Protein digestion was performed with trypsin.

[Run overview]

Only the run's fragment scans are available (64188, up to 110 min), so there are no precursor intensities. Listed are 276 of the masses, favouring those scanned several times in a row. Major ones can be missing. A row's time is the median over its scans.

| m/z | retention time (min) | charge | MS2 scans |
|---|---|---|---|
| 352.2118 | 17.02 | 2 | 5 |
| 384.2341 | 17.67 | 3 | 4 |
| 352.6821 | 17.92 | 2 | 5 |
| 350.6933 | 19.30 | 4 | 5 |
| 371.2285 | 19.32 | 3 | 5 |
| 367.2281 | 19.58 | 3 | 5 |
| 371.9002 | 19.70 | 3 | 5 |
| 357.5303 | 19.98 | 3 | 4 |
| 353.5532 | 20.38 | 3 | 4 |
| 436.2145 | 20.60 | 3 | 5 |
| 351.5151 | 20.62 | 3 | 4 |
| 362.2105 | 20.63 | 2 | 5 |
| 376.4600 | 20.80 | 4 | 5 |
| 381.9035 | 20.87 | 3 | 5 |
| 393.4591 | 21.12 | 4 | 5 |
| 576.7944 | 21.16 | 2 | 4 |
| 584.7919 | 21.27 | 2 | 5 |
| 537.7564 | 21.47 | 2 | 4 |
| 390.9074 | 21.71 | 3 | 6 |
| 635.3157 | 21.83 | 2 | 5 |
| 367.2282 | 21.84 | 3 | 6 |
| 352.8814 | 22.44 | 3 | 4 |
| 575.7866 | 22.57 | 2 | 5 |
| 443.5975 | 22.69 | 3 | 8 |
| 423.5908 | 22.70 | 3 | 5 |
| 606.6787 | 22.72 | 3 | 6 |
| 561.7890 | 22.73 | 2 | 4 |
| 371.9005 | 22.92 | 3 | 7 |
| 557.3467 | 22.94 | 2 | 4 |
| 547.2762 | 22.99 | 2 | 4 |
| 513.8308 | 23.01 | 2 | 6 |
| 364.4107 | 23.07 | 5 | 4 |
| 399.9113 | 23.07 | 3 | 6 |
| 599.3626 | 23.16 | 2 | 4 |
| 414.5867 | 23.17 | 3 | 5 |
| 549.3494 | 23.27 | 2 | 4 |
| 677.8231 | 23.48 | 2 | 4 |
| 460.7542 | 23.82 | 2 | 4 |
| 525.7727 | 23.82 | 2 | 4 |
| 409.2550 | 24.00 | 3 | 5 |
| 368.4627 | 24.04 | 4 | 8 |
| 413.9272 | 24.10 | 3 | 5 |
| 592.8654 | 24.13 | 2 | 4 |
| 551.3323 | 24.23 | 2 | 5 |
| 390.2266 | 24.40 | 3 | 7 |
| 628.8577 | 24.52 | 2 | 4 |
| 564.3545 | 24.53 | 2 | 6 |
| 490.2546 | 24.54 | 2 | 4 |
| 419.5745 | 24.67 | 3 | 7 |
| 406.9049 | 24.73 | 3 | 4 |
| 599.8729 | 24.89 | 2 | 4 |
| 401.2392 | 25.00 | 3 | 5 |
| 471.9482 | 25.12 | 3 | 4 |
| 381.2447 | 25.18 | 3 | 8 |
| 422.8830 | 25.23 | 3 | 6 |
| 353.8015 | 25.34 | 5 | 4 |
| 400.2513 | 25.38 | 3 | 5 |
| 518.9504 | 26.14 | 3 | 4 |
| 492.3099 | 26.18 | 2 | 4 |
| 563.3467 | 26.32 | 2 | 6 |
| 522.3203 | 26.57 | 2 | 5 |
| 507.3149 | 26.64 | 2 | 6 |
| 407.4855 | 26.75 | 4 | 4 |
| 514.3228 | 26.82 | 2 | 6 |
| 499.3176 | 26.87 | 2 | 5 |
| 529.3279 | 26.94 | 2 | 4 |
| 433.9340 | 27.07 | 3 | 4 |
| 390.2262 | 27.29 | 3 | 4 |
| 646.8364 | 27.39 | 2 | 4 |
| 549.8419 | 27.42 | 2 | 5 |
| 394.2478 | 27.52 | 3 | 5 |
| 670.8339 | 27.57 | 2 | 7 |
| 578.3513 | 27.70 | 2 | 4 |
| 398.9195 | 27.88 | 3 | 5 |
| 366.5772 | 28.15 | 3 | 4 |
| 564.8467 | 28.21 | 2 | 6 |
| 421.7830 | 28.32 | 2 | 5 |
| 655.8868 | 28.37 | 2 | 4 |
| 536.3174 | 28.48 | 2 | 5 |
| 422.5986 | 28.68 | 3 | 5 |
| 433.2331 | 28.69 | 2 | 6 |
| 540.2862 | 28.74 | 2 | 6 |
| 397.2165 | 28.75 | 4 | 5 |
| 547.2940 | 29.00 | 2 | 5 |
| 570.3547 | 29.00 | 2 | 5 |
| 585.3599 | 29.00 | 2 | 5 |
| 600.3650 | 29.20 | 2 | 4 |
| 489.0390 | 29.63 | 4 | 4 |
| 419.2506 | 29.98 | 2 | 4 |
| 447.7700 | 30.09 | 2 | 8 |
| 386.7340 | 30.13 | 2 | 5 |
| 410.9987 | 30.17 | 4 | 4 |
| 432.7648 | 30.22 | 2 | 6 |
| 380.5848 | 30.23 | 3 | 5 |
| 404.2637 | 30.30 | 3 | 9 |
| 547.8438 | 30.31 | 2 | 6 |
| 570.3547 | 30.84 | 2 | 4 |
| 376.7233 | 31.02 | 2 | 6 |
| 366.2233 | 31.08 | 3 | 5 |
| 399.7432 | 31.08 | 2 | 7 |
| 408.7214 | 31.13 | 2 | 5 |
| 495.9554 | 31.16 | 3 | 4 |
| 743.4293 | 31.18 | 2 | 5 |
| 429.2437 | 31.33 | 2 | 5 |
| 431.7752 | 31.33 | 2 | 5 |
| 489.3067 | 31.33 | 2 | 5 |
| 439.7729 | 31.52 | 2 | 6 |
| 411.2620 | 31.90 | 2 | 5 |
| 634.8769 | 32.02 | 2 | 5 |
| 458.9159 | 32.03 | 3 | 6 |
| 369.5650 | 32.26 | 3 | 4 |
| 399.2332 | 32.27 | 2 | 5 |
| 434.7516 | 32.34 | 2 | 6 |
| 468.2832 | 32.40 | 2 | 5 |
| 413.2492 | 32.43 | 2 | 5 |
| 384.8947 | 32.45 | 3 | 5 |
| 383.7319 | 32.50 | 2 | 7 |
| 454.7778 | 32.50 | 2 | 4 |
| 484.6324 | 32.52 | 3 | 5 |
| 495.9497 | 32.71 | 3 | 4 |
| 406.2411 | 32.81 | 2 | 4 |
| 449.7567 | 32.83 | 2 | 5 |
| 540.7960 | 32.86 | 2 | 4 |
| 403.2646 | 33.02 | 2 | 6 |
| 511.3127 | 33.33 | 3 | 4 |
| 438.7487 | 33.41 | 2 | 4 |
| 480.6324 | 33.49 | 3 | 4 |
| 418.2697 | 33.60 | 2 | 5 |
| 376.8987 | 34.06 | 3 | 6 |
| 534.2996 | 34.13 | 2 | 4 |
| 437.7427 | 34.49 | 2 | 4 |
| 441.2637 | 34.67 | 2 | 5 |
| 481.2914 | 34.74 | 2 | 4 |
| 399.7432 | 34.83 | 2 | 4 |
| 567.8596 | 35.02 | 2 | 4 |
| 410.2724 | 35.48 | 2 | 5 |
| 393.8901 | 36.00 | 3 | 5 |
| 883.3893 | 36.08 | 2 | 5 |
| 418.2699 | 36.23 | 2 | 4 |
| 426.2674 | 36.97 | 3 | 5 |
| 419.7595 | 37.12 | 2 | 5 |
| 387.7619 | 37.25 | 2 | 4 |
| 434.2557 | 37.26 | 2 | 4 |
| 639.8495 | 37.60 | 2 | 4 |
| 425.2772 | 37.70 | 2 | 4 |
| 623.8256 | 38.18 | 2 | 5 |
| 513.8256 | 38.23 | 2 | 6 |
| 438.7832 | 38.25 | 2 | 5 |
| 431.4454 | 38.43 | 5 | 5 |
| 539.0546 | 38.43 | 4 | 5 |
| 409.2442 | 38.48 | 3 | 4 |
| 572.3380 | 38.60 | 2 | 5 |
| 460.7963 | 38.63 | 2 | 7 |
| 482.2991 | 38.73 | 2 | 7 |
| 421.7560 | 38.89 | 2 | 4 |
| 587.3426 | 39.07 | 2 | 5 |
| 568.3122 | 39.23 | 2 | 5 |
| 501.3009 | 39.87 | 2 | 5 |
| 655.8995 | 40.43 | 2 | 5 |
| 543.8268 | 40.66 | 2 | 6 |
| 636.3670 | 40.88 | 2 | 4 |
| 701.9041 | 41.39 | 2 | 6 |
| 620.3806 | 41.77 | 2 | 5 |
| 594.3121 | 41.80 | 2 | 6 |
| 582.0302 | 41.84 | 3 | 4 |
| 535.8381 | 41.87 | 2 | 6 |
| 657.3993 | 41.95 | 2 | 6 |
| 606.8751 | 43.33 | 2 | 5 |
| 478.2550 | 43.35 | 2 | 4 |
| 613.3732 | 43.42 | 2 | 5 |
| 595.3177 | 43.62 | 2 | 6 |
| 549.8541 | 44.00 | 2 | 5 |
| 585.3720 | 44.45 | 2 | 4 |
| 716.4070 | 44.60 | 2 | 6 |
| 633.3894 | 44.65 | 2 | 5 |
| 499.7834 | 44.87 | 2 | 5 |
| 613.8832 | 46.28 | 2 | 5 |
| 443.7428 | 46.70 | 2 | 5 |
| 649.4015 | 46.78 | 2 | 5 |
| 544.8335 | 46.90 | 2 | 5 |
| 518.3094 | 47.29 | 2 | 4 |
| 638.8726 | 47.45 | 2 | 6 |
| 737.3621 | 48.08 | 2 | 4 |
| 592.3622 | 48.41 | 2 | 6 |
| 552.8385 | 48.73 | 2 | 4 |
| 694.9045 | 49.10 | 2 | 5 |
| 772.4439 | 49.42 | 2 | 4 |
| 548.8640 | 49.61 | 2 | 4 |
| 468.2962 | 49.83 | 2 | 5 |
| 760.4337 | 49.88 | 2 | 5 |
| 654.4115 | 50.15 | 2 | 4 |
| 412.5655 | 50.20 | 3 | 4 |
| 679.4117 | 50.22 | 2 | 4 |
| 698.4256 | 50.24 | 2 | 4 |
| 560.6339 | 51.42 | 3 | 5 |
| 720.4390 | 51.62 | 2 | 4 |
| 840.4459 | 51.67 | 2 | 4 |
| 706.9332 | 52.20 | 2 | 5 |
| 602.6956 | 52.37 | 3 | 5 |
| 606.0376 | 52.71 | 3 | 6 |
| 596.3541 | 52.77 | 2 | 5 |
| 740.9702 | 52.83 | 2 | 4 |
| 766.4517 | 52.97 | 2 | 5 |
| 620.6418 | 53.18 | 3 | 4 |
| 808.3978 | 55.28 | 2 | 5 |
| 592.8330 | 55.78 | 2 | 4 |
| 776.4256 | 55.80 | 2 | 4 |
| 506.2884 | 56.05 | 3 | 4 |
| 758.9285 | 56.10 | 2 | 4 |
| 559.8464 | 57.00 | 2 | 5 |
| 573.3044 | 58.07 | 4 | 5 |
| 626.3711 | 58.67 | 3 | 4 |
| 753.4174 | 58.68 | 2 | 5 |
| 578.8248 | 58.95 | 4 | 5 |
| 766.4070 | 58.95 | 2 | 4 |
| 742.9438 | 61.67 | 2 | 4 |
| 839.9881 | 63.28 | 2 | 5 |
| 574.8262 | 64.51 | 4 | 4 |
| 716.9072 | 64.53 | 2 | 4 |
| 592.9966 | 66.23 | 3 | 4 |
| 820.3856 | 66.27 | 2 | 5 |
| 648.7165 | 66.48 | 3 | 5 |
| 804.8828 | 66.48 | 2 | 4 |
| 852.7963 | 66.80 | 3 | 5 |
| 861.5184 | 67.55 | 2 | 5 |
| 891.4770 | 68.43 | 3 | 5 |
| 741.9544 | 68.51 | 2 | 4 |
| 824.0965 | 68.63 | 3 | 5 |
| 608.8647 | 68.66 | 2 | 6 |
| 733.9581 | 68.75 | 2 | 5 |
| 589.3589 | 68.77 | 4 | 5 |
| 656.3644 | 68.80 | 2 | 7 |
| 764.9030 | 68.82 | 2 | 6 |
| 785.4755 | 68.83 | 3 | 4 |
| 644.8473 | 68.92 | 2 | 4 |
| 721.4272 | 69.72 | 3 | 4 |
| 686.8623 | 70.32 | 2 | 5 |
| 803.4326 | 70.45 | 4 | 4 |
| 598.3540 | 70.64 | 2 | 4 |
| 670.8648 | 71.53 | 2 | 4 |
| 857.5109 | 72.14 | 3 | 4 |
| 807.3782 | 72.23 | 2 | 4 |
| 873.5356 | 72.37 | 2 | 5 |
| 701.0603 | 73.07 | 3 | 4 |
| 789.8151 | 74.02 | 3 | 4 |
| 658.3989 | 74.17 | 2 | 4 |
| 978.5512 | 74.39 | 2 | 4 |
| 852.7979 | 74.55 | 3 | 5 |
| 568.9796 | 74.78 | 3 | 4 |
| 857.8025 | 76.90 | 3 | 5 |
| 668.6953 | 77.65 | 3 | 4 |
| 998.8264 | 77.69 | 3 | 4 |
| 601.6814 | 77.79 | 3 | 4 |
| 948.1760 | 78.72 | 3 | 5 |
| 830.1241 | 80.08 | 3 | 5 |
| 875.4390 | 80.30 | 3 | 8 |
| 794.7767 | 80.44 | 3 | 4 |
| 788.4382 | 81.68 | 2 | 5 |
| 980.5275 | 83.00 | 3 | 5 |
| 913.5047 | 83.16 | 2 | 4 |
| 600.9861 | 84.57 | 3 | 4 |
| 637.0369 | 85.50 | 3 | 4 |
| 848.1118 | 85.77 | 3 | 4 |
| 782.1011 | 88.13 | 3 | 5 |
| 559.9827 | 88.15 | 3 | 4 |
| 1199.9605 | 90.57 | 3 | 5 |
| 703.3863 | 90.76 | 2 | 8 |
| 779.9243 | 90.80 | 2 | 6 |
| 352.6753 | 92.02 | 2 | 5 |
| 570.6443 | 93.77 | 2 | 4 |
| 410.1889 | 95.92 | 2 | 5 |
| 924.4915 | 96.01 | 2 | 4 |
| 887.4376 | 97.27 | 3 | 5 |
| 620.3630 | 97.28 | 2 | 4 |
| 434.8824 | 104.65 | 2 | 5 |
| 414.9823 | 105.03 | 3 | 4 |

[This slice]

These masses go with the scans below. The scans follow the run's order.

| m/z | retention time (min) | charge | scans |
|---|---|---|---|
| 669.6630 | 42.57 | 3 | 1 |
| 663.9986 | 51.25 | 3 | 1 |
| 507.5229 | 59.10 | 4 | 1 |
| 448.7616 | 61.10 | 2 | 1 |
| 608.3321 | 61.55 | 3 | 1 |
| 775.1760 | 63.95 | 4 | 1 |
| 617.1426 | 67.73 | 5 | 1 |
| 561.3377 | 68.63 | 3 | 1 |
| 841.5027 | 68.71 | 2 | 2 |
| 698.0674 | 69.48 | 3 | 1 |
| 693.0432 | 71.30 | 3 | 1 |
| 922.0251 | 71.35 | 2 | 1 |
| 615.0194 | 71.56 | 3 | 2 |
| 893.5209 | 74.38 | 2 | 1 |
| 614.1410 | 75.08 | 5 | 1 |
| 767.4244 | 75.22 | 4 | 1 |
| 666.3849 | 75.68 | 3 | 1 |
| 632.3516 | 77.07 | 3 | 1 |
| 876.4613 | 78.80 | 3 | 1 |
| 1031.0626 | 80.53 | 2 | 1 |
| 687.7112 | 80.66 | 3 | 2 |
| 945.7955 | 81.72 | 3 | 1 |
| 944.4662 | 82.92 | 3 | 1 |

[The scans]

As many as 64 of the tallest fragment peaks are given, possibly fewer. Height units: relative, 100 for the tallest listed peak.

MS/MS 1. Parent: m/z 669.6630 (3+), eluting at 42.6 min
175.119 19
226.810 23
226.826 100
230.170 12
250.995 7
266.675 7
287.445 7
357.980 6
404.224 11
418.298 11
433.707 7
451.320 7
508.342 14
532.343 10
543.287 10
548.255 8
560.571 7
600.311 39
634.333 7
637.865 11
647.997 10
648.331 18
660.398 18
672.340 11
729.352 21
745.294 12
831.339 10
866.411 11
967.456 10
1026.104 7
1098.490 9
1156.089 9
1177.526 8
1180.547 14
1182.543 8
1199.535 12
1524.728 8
Hits:
#1 (tmtpro)-INQM(ox)TMTHEGPVGDR selected as M+1 (near certain)
Ions assigned: y1 at 175.119, b1 at 418.298, y8++ at 433.707, b2 at 532.343, y5 at 543.287, y6 at 600.311, prec-CH4SO+++ at 647.997, prec-CH4SO+++ M+1 at 648.331, b3 at 660.398, y7 at 729.352, y8 at 866.411, y9 at 967.456, y10 at 1098.490, y11 at 1199.535

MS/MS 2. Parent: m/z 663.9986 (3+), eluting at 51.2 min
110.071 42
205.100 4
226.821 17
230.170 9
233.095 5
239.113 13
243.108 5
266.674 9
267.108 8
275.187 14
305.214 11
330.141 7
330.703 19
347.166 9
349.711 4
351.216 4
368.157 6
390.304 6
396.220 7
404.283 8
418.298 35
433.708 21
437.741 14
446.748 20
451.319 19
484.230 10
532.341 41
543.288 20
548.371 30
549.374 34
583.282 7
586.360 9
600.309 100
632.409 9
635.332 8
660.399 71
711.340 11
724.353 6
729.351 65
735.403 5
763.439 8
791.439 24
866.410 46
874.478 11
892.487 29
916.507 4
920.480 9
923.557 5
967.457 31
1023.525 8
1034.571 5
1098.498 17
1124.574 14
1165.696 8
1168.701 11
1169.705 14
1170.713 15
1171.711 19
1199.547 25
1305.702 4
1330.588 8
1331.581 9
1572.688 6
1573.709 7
Hits:
#1 (tmtpro)-INQMTMTHEGPVGDR (near certain)
Ions assigned: immonium H at 110.071, internal-MT-CO at 205.100, internal-MT at 233.095, internal-TH at 239.113, internal-NQ at 243.108, internal-HE at 267.108, cleaved tag at 305.214, y3-NH3 at 330.141, y3 at 347.166, internal-THE at 368.157, a1 at 390.304, b1 at 418.298, y8++ at 433.708, y9++ at 484.230, b2 at 532.341, y5 at 543.288, y6-NH3 at 583.282, y6 at 600.309, a3 at 632.409, b3 at 660.399, y7-H2O at 711.340, b10++ at 724.353, y7 at 729.351, b4 at 791.439, y8 at 866.410, b5-H2O at 874.478, b5 at 892.487, y9 at 967.457, b6 at 1023.525, y10 at 1098.498, b7 at 1124.574, y11 at 1199.547, y12 at 1330.588, y12 M+1 at 1331.581, y14 at 1572.688

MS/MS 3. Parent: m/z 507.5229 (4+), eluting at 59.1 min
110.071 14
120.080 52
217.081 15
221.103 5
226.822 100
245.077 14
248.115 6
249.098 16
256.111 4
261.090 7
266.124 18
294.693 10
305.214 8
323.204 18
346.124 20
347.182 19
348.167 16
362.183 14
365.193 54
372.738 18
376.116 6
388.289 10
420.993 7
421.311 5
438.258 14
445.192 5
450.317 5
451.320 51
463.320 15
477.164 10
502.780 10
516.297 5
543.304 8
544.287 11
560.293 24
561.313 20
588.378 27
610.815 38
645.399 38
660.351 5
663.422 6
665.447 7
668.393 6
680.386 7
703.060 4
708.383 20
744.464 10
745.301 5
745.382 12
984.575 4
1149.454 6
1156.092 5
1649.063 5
Hits:
#1 QHVPVFVTDEMVGHK(tmtpro) (near certain)
Ions assigned: immonium H at 110.071, immonium F at 120.080, internal-TD at 217.081, internal-DE at 245.077, b2-H2O at 248.115, b2-NH3 at 249.098, internal-EM at 261.090, b2 at 266.124, y2++ at 294.693, cleaved tag at 305.214, y3++ at 323.204, internal-TDE at 346.124, b3-H2O at 347.182, b3-NH3 at 348.167, b3 at 365.193, y4++ at 372.738, internal-DEM at 376.116, y5++ at 438.258, internal-VTDE at 445.192, y1 at 451.320, internal-TDEM at 477.164, y6++ at 502.780, b5-H2O at 543.304, b5-NH3 at 544.287, y7++ at 560.293, b5 at 561.313, y2 at 588.378, y8++ at 610.815, y3 at 645.399, y9++ at 660.351, a6 at 680.386, b6 at 708.383, y4 at 744.464

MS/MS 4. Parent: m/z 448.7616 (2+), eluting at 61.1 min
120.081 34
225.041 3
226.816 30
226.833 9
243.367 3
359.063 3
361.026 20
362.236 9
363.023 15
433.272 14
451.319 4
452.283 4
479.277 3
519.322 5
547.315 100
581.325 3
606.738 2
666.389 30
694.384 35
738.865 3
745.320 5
Hits: no reliable match

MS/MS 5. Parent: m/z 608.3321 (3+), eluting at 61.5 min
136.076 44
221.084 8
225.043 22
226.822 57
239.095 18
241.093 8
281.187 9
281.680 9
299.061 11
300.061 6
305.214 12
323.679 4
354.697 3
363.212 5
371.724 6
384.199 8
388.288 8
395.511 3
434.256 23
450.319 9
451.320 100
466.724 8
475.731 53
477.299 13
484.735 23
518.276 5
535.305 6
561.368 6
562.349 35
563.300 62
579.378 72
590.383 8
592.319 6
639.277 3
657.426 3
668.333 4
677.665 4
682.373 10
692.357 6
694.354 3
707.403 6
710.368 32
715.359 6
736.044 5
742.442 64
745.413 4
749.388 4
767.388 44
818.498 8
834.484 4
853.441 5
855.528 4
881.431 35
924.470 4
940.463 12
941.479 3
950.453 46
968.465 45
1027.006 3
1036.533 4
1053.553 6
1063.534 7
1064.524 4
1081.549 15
Hits:
#1 (tmtpro)-EEFGNSLYQK(tmtpro) (near certain)
Ions assigned: immonium Y at 136.076, y2-NH3++ at 281.680, cleaved tag at 305.214, y3-NH3++ at 363.212, y3++ at 371.724, b1 at 434.256, y1 at 451.320, a2 at 535.305, y2-H2O at 561.368, y2-NH3 at 562.349, b2 at 563.300, y2 at 579.378, a3 at 682.373, b3-H2O at 692.357, b3 at 710.368, y3 at 742.442, b4 at 767.388, a5 at 853.441, y4 at 855.528, b5 at 881.431, a6 at 940.463, b6-H2O at 950.453, b6 at 968.465, a7 at 1053.553, b7-H2O at 1063.534, b7-NH3 at 1064.524, b7 at 1081.549

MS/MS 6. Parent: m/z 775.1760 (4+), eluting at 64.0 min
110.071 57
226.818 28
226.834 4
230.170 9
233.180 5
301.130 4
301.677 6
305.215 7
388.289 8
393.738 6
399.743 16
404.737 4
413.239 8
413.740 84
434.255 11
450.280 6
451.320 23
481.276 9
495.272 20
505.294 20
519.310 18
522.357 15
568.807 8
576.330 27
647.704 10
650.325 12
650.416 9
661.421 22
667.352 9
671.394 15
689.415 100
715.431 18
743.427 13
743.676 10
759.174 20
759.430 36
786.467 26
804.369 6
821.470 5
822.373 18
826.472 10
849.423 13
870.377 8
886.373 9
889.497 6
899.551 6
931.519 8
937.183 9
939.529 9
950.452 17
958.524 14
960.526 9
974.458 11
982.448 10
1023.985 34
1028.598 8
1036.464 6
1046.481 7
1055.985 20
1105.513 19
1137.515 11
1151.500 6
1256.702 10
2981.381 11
Hits:
#1 (tmtpro)-EAPLAIELDHDK(tmtpro)VM(ox)NM(ox)QAK(tmtpro) (near certain)
Ions assigned: immonium H at 110.071, cleaved tag at 305.215, b1 at 434.255, y1 at 451.320, b2 at 505.294, y2 at 522.357, b12+++ at 647.704, y3 at 650.416, b4 at 715.431, prec-CH4SO++++ at 759.174, prec-CH4SO++++ M+1 at 759.430, b5 at 786.467, b6 at 899.551, b7 at 1028.598, b9 at 1256.702
Probably mixed in: (tmtpro)-VDGLHYFSDNK(tmtpro)DVDGDQTYM(ox)R (4+), giving b2 at 519.310, b3 at 576.330, b4 at 689.415, b5 at 826.472, y7 at 886.373

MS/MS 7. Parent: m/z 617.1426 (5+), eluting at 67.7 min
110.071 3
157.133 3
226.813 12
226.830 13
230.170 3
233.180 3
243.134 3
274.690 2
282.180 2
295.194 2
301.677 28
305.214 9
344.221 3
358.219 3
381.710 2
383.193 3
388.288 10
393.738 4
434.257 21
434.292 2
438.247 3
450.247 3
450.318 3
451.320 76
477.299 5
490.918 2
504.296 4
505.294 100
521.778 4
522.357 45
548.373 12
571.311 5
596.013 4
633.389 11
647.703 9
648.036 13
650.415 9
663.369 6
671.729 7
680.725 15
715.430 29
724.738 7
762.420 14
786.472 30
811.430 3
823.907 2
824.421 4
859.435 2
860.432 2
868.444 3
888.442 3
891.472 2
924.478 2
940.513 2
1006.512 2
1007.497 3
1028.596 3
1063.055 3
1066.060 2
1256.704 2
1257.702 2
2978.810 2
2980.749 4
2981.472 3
Against scan 6, the neutral mass is about 16.00 Da lighter. The peaks in common include that scan's b4, b5, b7, b9, b12+++, y1, y2 and y3.
Hits:
#1 (tmtpro)-EAPLAIELDHDK(tmtpro)VM(ox)NMQAK(tmtpro) (very likely)
#2 (tmtpro)-EAPLAIELDHDK(tmtpro)VMNM(ox)QAK(tmtpro) (long shot)
These differ only in where the modification sits.
Ions assigned (top candidate): immonium H at 110.071, internal-IE at 243.134, internal-APL at 282.180, cleaved tag at 305.214, b1 at 434.257, y1-NH3 at 434.292, y1 at 451.320, a2 at 477.299, b2 at 505.294, y2 at 522.357, y3-NH3 at 633.389, b12+++ at 647.703, b12+++ M+1 at 648.036, y3 at 650.415, b13+++ at 680.725, b4 at 715.430, b5 at 786.472, b16+++ at 811.430, b7 at 1028.596, b9 at 1256.704, b9 M+1 at 1257.702

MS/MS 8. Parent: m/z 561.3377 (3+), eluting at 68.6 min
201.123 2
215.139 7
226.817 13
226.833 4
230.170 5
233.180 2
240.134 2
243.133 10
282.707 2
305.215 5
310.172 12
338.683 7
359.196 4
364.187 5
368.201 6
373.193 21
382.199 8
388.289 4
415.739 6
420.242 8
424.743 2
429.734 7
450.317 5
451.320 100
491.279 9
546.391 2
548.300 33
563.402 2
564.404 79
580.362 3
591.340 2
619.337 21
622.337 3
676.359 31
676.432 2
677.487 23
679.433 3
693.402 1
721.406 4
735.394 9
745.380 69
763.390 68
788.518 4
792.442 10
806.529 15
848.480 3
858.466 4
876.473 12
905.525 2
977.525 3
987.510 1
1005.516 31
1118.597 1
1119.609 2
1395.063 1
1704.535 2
Hits:
#1 (tmtpro)-DAGAGSIEILK(tmtpro) (near certain)
Ions assigned: internal-SI at 201.123, internal-IE-CO at 215.139, internal-IE at 243.133, y2++ at 282.707, cleaved tag at 305.215, b1 at 420.242, y1 at 451.320, b2 at 491.279, y2-H2O at 546.391, b3 at 548.300, y2 at 564.404, a4 at 591.340, b4 at 619.337, b5 at 676.359, y3 at 677.487, a6 at 735.394, b6-H2O at 745.380, b6 at 763.390, y4-H2O at 788.518, y4 at 806.529, a7 at 848.480, b7-H2O at 858.466, b7 at 876.473, a8 at 977.525, b8-H2O at 987.510, b8 at 1005.516, b9 at 1118.597, b9 M+1 at 1119.609

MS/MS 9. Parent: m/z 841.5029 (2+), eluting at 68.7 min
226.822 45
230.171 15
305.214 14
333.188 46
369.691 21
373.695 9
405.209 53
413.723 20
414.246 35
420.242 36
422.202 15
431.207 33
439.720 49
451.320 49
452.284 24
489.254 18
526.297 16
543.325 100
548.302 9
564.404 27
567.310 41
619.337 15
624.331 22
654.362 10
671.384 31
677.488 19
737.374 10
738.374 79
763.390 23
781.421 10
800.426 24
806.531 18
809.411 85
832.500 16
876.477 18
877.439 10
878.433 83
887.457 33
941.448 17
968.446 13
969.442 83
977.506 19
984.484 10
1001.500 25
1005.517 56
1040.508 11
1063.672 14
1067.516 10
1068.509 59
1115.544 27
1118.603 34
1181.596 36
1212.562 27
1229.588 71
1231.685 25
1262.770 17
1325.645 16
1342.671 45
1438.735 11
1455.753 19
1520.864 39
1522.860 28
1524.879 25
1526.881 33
Same neutral mass as scan 8, in a different charge state and at about the same time. The peaks in common include scan 8's b6, b7, b8, b9, y1, y2, y3 and y4.
Hits:
#1 (tmtpro)-DAGAGSIEILK(tmtpro) (near certain)
Ions assigned: cleaved tag at 305.214, b1 at 420.242, y1 at 451.320, b3 at 548.302, y2 at 564.404, b4 at 619.337, y3 at 677.488, b6 at 763.390, y4 at 806.531, prec-H2O++ at 832.500, b7 at 876.477, b8 at 1005.517, y7 at 1063.672, b9 at 1118.603, b10 at 1231.685, y10 at 1262.770

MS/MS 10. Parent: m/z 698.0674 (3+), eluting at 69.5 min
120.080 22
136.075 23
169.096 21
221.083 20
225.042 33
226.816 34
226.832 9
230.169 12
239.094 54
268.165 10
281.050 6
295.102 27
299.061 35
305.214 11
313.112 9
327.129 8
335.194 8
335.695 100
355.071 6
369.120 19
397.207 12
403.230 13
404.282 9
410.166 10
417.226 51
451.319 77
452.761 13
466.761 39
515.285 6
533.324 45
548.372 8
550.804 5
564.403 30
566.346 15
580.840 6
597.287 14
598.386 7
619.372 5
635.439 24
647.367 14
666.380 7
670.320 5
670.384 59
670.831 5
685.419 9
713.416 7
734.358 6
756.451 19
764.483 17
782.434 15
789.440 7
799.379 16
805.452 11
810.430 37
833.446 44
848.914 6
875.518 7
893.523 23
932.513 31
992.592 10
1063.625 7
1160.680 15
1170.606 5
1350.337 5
Hits:
#1 (tmtpro)-VEHYVPAVEEAIK(tmtpro) (near certain)
Ions assigned: immonium Y at 136.075, internal-PA at 169.096, internal-VPA at 268.165, cleaved tag at 305.214, b3++ at 335.695, internal-PAVE at 397.207, b1 at 404.282, b4++ at 417.226, y1 at 451.319, b5++ at 466.761, b6++ at 515.285, b2 at 533.324, b7++ at 550.804, y2 at 564.403, y8++ at 580.840, internal-PAVEEA at 597.287, y3 at 635.439, b3 at 670.384, y4 at 764.483, a4 at 805.452, b4 at 833.446, y5-H2O at 875.518, y5 at 893.523, b5 at 932.513, y6 at 992.592, y7 at 1063.625, y8 at 1160.680

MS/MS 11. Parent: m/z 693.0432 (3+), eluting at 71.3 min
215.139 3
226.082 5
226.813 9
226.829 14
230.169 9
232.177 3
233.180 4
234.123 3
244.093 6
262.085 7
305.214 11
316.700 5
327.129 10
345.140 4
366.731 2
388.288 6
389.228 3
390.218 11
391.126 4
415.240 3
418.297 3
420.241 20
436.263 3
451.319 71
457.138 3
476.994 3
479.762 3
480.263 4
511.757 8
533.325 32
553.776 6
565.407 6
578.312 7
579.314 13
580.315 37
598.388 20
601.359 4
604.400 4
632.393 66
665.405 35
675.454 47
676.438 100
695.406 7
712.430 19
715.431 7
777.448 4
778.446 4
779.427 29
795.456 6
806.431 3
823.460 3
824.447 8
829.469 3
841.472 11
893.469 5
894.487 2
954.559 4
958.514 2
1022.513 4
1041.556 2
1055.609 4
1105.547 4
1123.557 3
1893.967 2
Hits:
#1 (tmtpro)-DIVM(ox)NETLENFK(tmtpro) (near certain)
Ions assigned: internal-TL at 215.139, internal-NE-H2O at 226.082, internal-NE at 244.093, internal-M(ox)N at 262.085, cleaved tag at 305.214, internal-NET-H2O at 327.129, internal-NET at 345.140, internal-M(ox)NE at 391.126, b1 at 420.241, y1 at 451.319, b2 at 533.325, y2 at 598.388, a3 at 604.400, b3 at 632.393, y3-NH3 at 695.406, y3 at 712.430, b4-CH4SO at 715.431, b4 at 779.427, y4-H2O at 823.460, y4-NH3 at 824.447, b5-CH4SO at 829.469, y4 at 841.472, b5 at 893.469, y5 at 954.559, b6-CH4SO at 958.514, b6 at 1022.513, y6 at 1055.609, b7-H2O at 1105.547, b7 at 1123.557

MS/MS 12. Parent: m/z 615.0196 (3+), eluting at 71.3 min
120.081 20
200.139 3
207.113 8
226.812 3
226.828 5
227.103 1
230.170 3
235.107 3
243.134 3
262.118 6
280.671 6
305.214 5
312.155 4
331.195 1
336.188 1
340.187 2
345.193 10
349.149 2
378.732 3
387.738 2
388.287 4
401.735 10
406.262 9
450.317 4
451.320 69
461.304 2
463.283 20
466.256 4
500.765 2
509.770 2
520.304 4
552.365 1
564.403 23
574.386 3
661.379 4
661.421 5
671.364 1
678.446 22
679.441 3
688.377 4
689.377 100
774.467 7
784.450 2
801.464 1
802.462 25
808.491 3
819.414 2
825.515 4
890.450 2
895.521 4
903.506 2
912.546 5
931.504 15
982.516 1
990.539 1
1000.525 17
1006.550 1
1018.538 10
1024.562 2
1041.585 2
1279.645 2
Hits:
#1 (tmtpro)-TGPEIESFNIK(tmtpro) (near certain)
Ions assigned: immonium F at 120.081, internal-SF-CO at 207.113, internal-PE at 227.103, internal-SF at 235.107, internal-EI at 243.134, internal-FN at 262.118, cleaved tag at 305.214, internal-PEI at 340.187, internal-SFN at 349.149, b1 at 406.262, y1 at 451.320, b2 at 463.283, y2 at 564.403, a4 at 661.379, y3-NH3 at 661.421, b4-H2O at 671.364, y3 at 678.446, b4 at 689.377, a5 at 774.467, b5-H2O at 784.450, b5 at 802.462, y4-NH3 at 808.491, y4 at 825.515, y5-NH3 at 895.521, a6 at 903.506, y5 at 912.546, b6 at 931.504, a7 at 990.539, b7-H2O at 1000.525, b7 at 1018.538, y6-NH3 at 1024.562, y6 at 1041.585, b9 at 1279.645

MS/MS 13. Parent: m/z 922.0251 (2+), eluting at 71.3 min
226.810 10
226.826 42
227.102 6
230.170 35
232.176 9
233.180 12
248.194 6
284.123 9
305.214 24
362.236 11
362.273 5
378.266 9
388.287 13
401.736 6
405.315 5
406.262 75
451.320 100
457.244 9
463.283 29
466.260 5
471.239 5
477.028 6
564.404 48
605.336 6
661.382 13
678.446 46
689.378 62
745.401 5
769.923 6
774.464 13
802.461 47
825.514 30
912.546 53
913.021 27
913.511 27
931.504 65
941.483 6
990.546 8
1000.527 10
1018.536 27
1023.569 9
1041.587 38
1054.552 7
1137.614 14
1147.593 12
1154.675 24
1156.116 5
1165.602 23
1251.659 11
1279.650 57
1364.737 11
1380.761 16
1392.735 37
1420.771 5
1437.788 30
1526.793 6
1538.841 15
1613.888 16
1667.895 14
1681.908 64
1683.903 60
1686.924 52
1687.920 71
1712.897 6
Same neutral mass as scan 12, at another charge and at about the same time. Shared peaks include that scan's b7, b9, y1, y2, y3, y4, y5 and y6.
Hits:
#1 (tmtpro)-TGPEIESFNIK(tmtpro) (near certain)
Ions assigned: internal-PE at 227.102, internal-GPE at 284.123, cleaved tag at 305.214, a1 at 378.266, b1 at 406.262, y1 at 451.320, b2 at 463.283, y2 at 564.404, a4 at 661.382, y3 at 678.446, b4 at 689.378, a5 at 774.464, b5 at 802.461, y4 at 825.514, y5 at 912.546, prec-H2O++ at 913.021, prec-NH3++ at 913.511, b6 at 931.504, a7 at 990.546, b7-H2O at 1000.527, b7 at 1018.536, y6-H2O at 1023.569, y6 at 1041.587, a8 at 1137.614, b8-H2O at 1147.593, y7 at 1154.675, b8 at 1165.602, a9 at 1251.659, b9 at 1279.650, a10 at 1364.737, y9 at 1380.761, b10 at 1392.735, y10-NH3 at 1420.771, y10 at 1437.788

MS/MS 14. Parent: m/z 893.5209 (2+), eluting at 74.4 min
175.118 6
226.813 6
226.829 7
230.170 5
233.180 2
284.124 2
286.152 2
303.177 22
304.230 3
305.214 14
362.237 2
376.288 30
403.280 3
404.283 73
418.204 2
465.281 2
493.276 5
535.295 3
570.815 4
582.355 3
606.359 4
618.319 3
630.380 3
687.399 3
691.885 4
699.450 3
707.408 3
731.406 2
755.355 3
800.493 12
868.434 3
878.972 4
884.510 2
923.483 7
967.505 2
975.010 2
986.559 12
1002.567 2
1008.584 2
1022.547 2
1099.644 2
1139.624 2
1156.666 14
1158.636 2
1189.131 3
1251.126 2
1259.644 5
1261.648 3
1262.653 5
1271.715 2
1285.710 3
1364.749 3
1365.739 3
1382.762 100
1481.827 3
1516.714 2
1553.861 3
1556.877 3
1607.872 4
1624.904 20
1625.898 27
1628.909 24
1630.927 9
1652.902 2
Hits:
#1 (tmtpro)-VPEGIGETAIVQIR (very likely)
Ions assigned: y1 at 175.118, internal-PEG at 284.124, cleaved tag at 305.214, a1 at 376.288, b1 at 404.283, b3 at 630.380, b4 at 687.399, y13++ at 691.885, y6 at 699.450, prec-H2O++ at 884.510, y10 at 1099.644, y11 at 1156.666, b9 at 1158.636, b10 at 1271.715, y12 at 1285.710, y13-H2O at 1364.749, y13-NH3 at 1365.739, y13 at 1382.762, b12-NH3 at 1481.827
Probably mixed in: (tmtpro)-GMLTTDVESYDK(tmtpro)LSLDQR (3+), giving y2 at 303.177, y3 at 418.204, b2 at 493.276, b3 at 606.359, y5 at 618.319, b4 at 707.408, y6 at 731.406, b6 at 923.483, b7 at 1022.547, b11 at 1516.714

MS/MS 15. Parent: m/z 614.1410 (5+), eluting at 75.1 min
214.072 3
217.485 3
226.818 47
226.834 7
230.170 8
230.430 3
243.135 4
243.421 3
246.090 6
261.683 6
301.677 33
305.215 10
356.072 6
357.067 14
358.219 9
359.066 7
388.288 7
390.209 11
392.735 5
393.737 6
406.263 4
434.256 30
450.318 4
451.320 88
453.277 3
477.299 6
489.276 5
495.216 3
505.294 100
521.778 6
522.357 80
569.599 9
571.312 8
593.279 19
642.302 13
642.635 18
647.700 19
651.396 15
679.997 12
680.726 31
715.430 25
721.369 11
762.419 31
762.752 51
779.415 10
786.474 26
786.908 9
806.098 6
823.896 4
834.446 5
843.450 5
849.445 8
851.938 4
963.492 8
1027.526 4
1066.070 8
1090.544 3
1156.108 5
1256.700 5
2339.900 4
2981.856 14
Compared with scan 7, the neutral mass is about 15.01 Da lighter. Recurring here: that scan's b2, b4, b5, b9, b12+++, b13+++, y1 and y2.
Hits:
#1 (tmtpro)-EAPLAIELDHDK(tmtpro)VMNMQ(deam)AK(tmtpro) (near certain)
Ions assigned: internal-IE at 243.135, internal-MN at 246.090, y2++ at 261.683, cleaved tag at 305.215, a1 at 406.263, b1 at 434.256, y1 at 451.320, a2 at 477.299, internal-ELDH at 495.216, b2 at 505.294, y2 at 522.357, b12+++ at 647.700, y3 at 651.396, b13+++ at 680.726, b4 at 715.430, b15+++ at 762.419, b15+++ M+1 at 762.752, b5 at 786.474, b16+++ at 806.098, y6 at 1027.526, b9 at 1256.700

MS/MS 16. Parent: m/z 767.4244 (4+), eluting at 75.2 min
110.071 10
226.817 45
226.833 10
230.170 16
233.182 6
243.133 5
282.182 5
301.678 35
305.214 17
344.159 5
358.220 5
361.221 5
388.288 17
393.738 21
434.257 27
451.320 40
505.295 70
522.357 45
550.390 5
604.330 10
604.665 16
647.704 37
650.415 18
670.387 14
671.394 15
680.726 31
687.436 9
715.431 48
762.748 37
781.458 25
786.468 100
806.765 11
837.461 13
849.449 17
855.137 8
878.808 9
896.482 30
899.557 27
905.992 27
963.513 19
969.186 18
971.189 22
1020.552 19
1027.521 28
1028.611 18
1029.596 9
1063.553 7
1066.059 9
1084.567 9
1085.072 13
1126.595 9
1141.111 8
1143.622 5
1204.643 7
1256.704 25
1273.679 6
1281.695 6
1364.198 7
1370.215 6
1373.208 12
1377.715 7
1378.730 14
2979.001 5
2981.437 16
The same neutral mass as scan 15, in a different charge state and at about the same time. A modification may sit on another residue here, which would move the fragments between the two sites. Recurring here: scan 15's b4, b5, b9, b12+++, b13+++, y1, y2 and y6.
Hits:
#1 (tmtpro)-EAPLAIELDHDK(tmtpro)VMN(deam)MQAK(tmtpro) (near certain)
Ions assigned: immonium H at 110.071, internal-IE at 243.133, internal-APL at 282.182, cleaved tag at 305.214, b1 at 434.257, y1 at 451.320, b2 at 505.295, y2 at 522.357, y10+++ at 604.330, y10+++ M+1 at 604.665, b12+++ at 647.704, y3 at 650.415, b13+++ at 680.726, a4 at 687.436, b4 at 715.431, b15+++ at 762.748, y4 at 781.458, b5 at 786.468, y9++ at 837.461, y5 at 896.482, b6 at 899.557, y10++ at 905.992, y11++ at 963.513, y6 at 1027.521, y13++ at 1084.567, y13++ M+1 at 1085.072, y7 at 1126.595, y14++ at 1141.111, b15++ at 1143.622, b9 at 1256.704, y17++ at 1281.695

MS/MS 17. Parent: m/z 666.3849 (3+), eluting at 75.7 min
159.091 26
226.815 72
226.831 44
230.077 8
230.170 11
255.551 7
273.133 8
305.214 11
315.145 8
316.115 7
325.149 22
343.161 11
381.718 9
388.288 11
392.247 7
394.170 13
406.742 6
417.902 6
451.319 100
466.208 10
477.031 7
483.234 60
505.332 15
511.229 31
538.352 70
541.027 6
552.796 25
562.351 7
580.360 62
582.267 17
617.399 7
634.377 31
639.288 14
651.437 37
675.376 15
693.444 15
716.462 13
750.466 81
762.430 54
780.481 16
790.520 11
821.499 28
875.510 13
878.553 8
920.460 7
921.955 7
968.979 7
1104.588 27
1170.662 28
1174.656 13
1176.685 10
Hits:
#1 (tmtpro)-SLEQLNDLEISK(tmtpro) (near certain)
Ions assigned: cleaved tag at 305.214, internal-LND at 343.161, b1 at 392.247, y1 at 451.319, b2 at 505.332, y2 at 538.352, b3 at 634.377, y3 at 651.437, b4 at 762.430, y4 at 780.481, b5 at 875.510, b7 at 1104.588

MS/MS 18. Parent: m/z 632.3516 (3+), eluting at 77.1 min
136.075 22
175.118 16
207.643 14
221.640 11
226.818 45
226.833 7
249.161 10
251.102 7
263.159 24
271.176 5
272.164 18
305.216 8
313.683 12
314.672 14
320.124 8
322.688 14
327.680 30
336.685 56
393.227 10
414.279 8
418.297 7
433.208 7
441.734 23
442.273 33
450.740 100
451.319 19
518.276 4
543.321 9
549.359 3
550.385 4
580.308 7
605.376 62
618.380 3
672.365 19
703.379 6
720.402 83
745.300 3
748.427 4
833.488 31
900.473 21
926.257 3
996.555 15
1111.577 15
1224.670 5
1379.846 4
Hits:
#1 (tmtpro)-HTEIDYINGFLLR (very likely)
Ions assigned: immonium Y at 136.075, y1 at 175.118, b1++ at 221.640, b2-H2O++ at 263.159, y2-NH3 at 271.176, b2++ at 272.164, cleaved tag at 305.216, b3-H2O++ at 327.680, b3++ at 336.685, b4++ at 393.227, a1 at 414.279, b5-H2O++ at 441.734, b1 at 442.273, b5++ at 450.740, b2 at 543.321, y5 at 605.376, b3 at 672.365, b5 at 900.473

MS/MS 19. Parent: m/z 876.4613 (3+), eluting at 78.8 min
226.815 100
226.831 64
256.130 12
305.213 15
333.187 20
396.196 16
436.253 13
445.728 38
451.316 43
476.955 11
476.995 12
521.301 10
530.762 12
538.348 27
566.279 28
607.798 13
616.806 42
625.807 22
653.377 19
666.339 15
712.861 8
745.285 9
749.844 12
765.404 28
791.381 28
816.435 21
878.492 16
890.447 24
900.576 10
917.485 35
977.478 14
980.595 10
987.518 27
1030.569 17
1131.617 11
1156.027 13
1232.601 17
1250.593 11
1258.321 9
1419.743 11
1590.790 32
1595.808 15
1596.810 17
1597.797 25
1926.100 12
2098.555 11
Hits:
#1 (tmtpro)-DEAGNVSTATVFTITYDSK(tmtpro) (near certain)
Ions assigned: cleaved tag at 305.213, y1 at 451.316, y2 at 538.348, y3 at 653.377, b5 at 791.381, y4 at 816.435, b6 at 890.447, y5 at 917.485, b7 at 977.478, y6 at 1030.569, y7 at 1131.617, b10-H2O at 1232.601, b13 at 1597.797

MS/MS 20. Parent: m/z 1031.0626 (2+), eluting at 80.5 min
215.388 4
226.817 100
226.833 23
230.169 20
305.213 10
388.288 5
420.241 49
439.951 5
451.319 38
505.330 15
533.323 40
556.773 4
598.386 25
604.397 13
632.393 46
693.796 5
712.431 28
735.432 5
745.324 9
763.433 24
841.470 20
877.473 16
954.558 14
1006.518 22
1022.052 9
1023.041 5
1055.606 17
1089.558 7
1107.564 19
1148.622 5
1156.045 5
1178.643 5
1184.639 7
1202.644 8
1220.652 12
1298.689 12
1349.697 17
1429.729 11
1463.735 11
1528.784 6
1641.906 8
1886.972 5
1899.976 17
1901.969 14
Relative to scan 11, the neutral mass is about 16.00 Da lighter. The peaks in common include that scan's b2, b3, y1, y2, y3, y4, y5 and y6. Moved by the same mass: that scan's b4 to 763.433, b5 to 877.473, b6 to 1006.518, b7 to 1107.564.
Hits:
#1 (tmtpro)-DIVMNETLENFK(tmtpro) (near certain)
Ions assigned: cleaved tag at 305.213, b1 at 420.241, y1 at 451.319, a2 at 505.330, b2 at 533.323, y2 at 598.386, a3 at 604.397, b3 at 632.393, y3 at 712.431, b4 at 763.433, y4 at 841.470, b5 at 877.473, y5 at 954.558, b6 at 1006.518, prec-H2O++ at 1022.052, y6 at 1055.606, b7-H2O at 1089.558, b7 at 1107.564, y7 at 1184.639, b8-H2O at 1202.644, b8 at 1220.652, y8 at 1298.689, b9 at 1349.697, y9 at 1429.729, b10 at 1463.735, y10 at 1528.784

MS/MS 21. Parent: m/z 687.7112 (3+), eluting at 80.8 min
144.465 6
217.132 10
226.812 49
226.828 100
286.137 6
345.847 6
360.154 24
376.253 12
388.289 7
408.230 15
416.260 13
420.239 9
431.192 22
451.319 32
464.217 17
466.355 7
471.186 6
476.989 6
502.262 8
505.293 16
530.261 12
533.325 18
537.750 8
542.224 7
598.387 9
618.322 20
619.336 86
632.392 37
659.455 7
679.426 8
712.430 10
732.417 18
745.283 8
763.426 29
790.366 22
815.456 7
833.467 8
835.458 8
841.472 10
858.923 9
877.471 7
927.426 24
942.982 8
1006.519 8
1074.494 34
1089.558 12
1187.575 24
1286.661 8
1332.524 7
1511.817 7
Same neutral mass as scan 20, in a different charge state and at about the same time. The peaks in common include scan 20's b3, b4, b5, b6, y1, y2, y3 and y4.
Hits:
#1 (tmtpro)-DIVMNETLENFK(tmtpro) (near certain)
Ions assigned: b1 at 420.239, y1 at 451.319, b2 at 533.325, y2 at 598.387, b3 at 632.392, y3 at 712.430, b4 at 763.426, y4 at 841.472, b5 at 877.471, b6 at 1006.519, b7-H2O at 1089.558
Probably mixed in: (tmtpro)-AENITAQPFDAVIFHGDSDQLR (4+), giving y3 at 416.260, b2 at 505.293, y5 at 618.322, b3 at 619.336, b4 at 732.417, y7 at 790.366, b5 at 833.467, y8 at 927.426, y9 at 1074.494, y10 at 1187.575

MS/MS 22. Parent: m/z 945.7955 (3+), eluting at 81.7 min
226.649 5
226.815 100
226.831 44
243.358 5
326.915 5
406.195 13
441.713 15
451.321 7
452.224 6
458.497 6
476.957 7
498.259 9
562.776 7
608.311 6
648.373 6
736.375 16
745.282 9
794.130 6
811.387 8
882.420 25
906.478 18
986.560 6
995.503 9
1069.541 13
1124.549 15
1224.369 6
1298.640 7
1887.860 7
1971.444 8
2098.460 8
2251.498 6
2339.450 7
Hits:
#1 (tmtpro)-TM(ox)EEALELANDTQYGLGAGVW(kyn)SR (toss-up)
Ions assigned: y3 at 452.224, y5 at 608.311, y7 at 736.375, b4 at 811.387, b5 at 882.420, y9 at 906.478, b6 at 995.503, y10 at 1069.541, b7 at 1124.549, y12 at 1298.640

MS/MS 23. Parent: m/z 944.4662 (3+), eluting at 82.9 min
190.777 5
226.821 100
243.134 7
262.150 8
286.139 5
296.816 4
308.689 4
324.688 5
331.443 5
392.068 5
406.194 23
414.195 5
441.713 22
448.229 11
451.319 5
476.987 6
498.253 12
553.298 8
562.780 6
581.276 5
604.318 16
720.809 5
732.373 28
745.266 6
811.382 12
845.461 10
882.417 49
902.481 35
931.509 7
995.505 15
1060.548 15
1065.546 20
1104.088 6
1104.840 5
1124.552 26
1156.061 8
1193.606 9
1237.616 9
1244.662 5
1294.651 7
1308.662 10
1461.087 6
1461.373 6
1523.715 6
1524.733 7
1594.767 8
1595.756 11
Hits:
#1 (tmtpro)-TM(ox)EEALELANDTQYGLGAGVWSR (near certain)
Ions assigned: internal-LE at 243.134, y2 at 262.150, internal-LAND at 414.195, y3 at 448.229, b2 at 553.298, y5 at 604.318, y7 at 732.373, b4 at 811.382, y8 at 845.461, b5 at 882.417, y9 at 902.481, b6-CH4SO at 931.509, b6 at 995.505, b7-CH4SO at 1060.548, y10 at 1065.546, b7 at 1124.552, y11 at 1193.606, b8 at 1237.616, b9-CH4SO at 1244.662, y12 at 1294.651, b9 at 1308.662, y14 at 1523.715, y15 at 1594.767

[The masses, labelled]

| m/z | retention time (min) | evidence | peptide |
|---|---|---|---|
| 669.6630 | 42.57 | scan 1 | (tmtpro)-INQM(ox)TMTHEGPVGDR selected as M+1 |
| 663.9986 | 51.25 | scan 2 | (tmtpro)-INQMTMTHEGPVGDR |
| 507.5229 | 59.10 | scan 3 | QHVPVFVTDEMVGHK(tmtpro) |
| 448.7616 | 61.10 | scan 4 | no label |
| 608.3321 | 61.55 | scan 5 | (tmtpro)-EEFGNSLYQK(tmtpro) |
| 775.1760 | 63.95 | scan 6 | (tmtpro)-EAPLAIELDHDK(tmtpro)VM(ox)NM(ox)QAK(tmtpro) |
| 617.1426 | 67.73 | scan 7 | (tmtpro)-EAPLAIELDHDK(tmtpro)VM(ox)NMQAK(tmtpro) (site uncertain) |
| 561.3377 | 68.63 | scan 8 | (tmtpro)-DAGAGSIEILK(tmtpro) |
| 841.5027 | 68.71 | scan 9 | (tmtpro)-DAGAGSIEILK(tmtpro) |
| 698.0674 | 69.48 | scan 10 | (tmtpro)-VEHYVPAVEEAIK(tmtpro) |
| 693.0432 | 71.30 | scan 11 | (tmtpro)-DIVM(ox)NETLENFK(tmtpro) |
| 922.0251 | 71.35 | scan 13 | (tmtpro)-TGPEIESFNIK(tmtpro) |
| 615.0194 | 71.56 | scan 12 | (tmtpro)-TGPEIESFNIK(tmtpro) |
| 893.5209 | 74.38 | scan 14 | (tmtpro)-VPEGIGETAIVQIR |
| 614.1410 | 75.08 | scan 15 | (tmtpro)-EAPLAIELDHDK(tmtpro)VMNMQ(deam)AK(tmtpro) |
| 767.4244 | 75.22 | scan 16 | (tmtpro)-EAPLAIELDHDK(tmtpro)VMN(deam)MQAK(tmtpro) |
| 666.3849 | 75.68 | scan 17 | (tmtpro)-SLEQLNDLEISK(tmtpro) |
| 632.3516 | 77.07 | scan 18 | (tmtpro)-HTEIDYINGFLLR |
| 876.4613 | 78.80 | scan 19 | (tmtpro)-DEAGNVSTATVFTITYDSK(tmtpro) |
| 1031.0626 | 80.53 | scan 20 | (tmtpro)-DIVMNETLENFK(tmtpro) |
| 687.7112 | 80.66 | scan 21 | (tmtpro)-DIVMNETLENFK(tmtpro) |
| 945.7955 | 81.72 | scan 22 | (tmtpro)-TM(ox)EEALELANDTQYGLGAGVW(kyn)SR (only a guess) |
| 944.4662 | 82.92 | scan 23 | (tmtpro)-TM(ox)EEALELANDTQYGLGAGVWSR |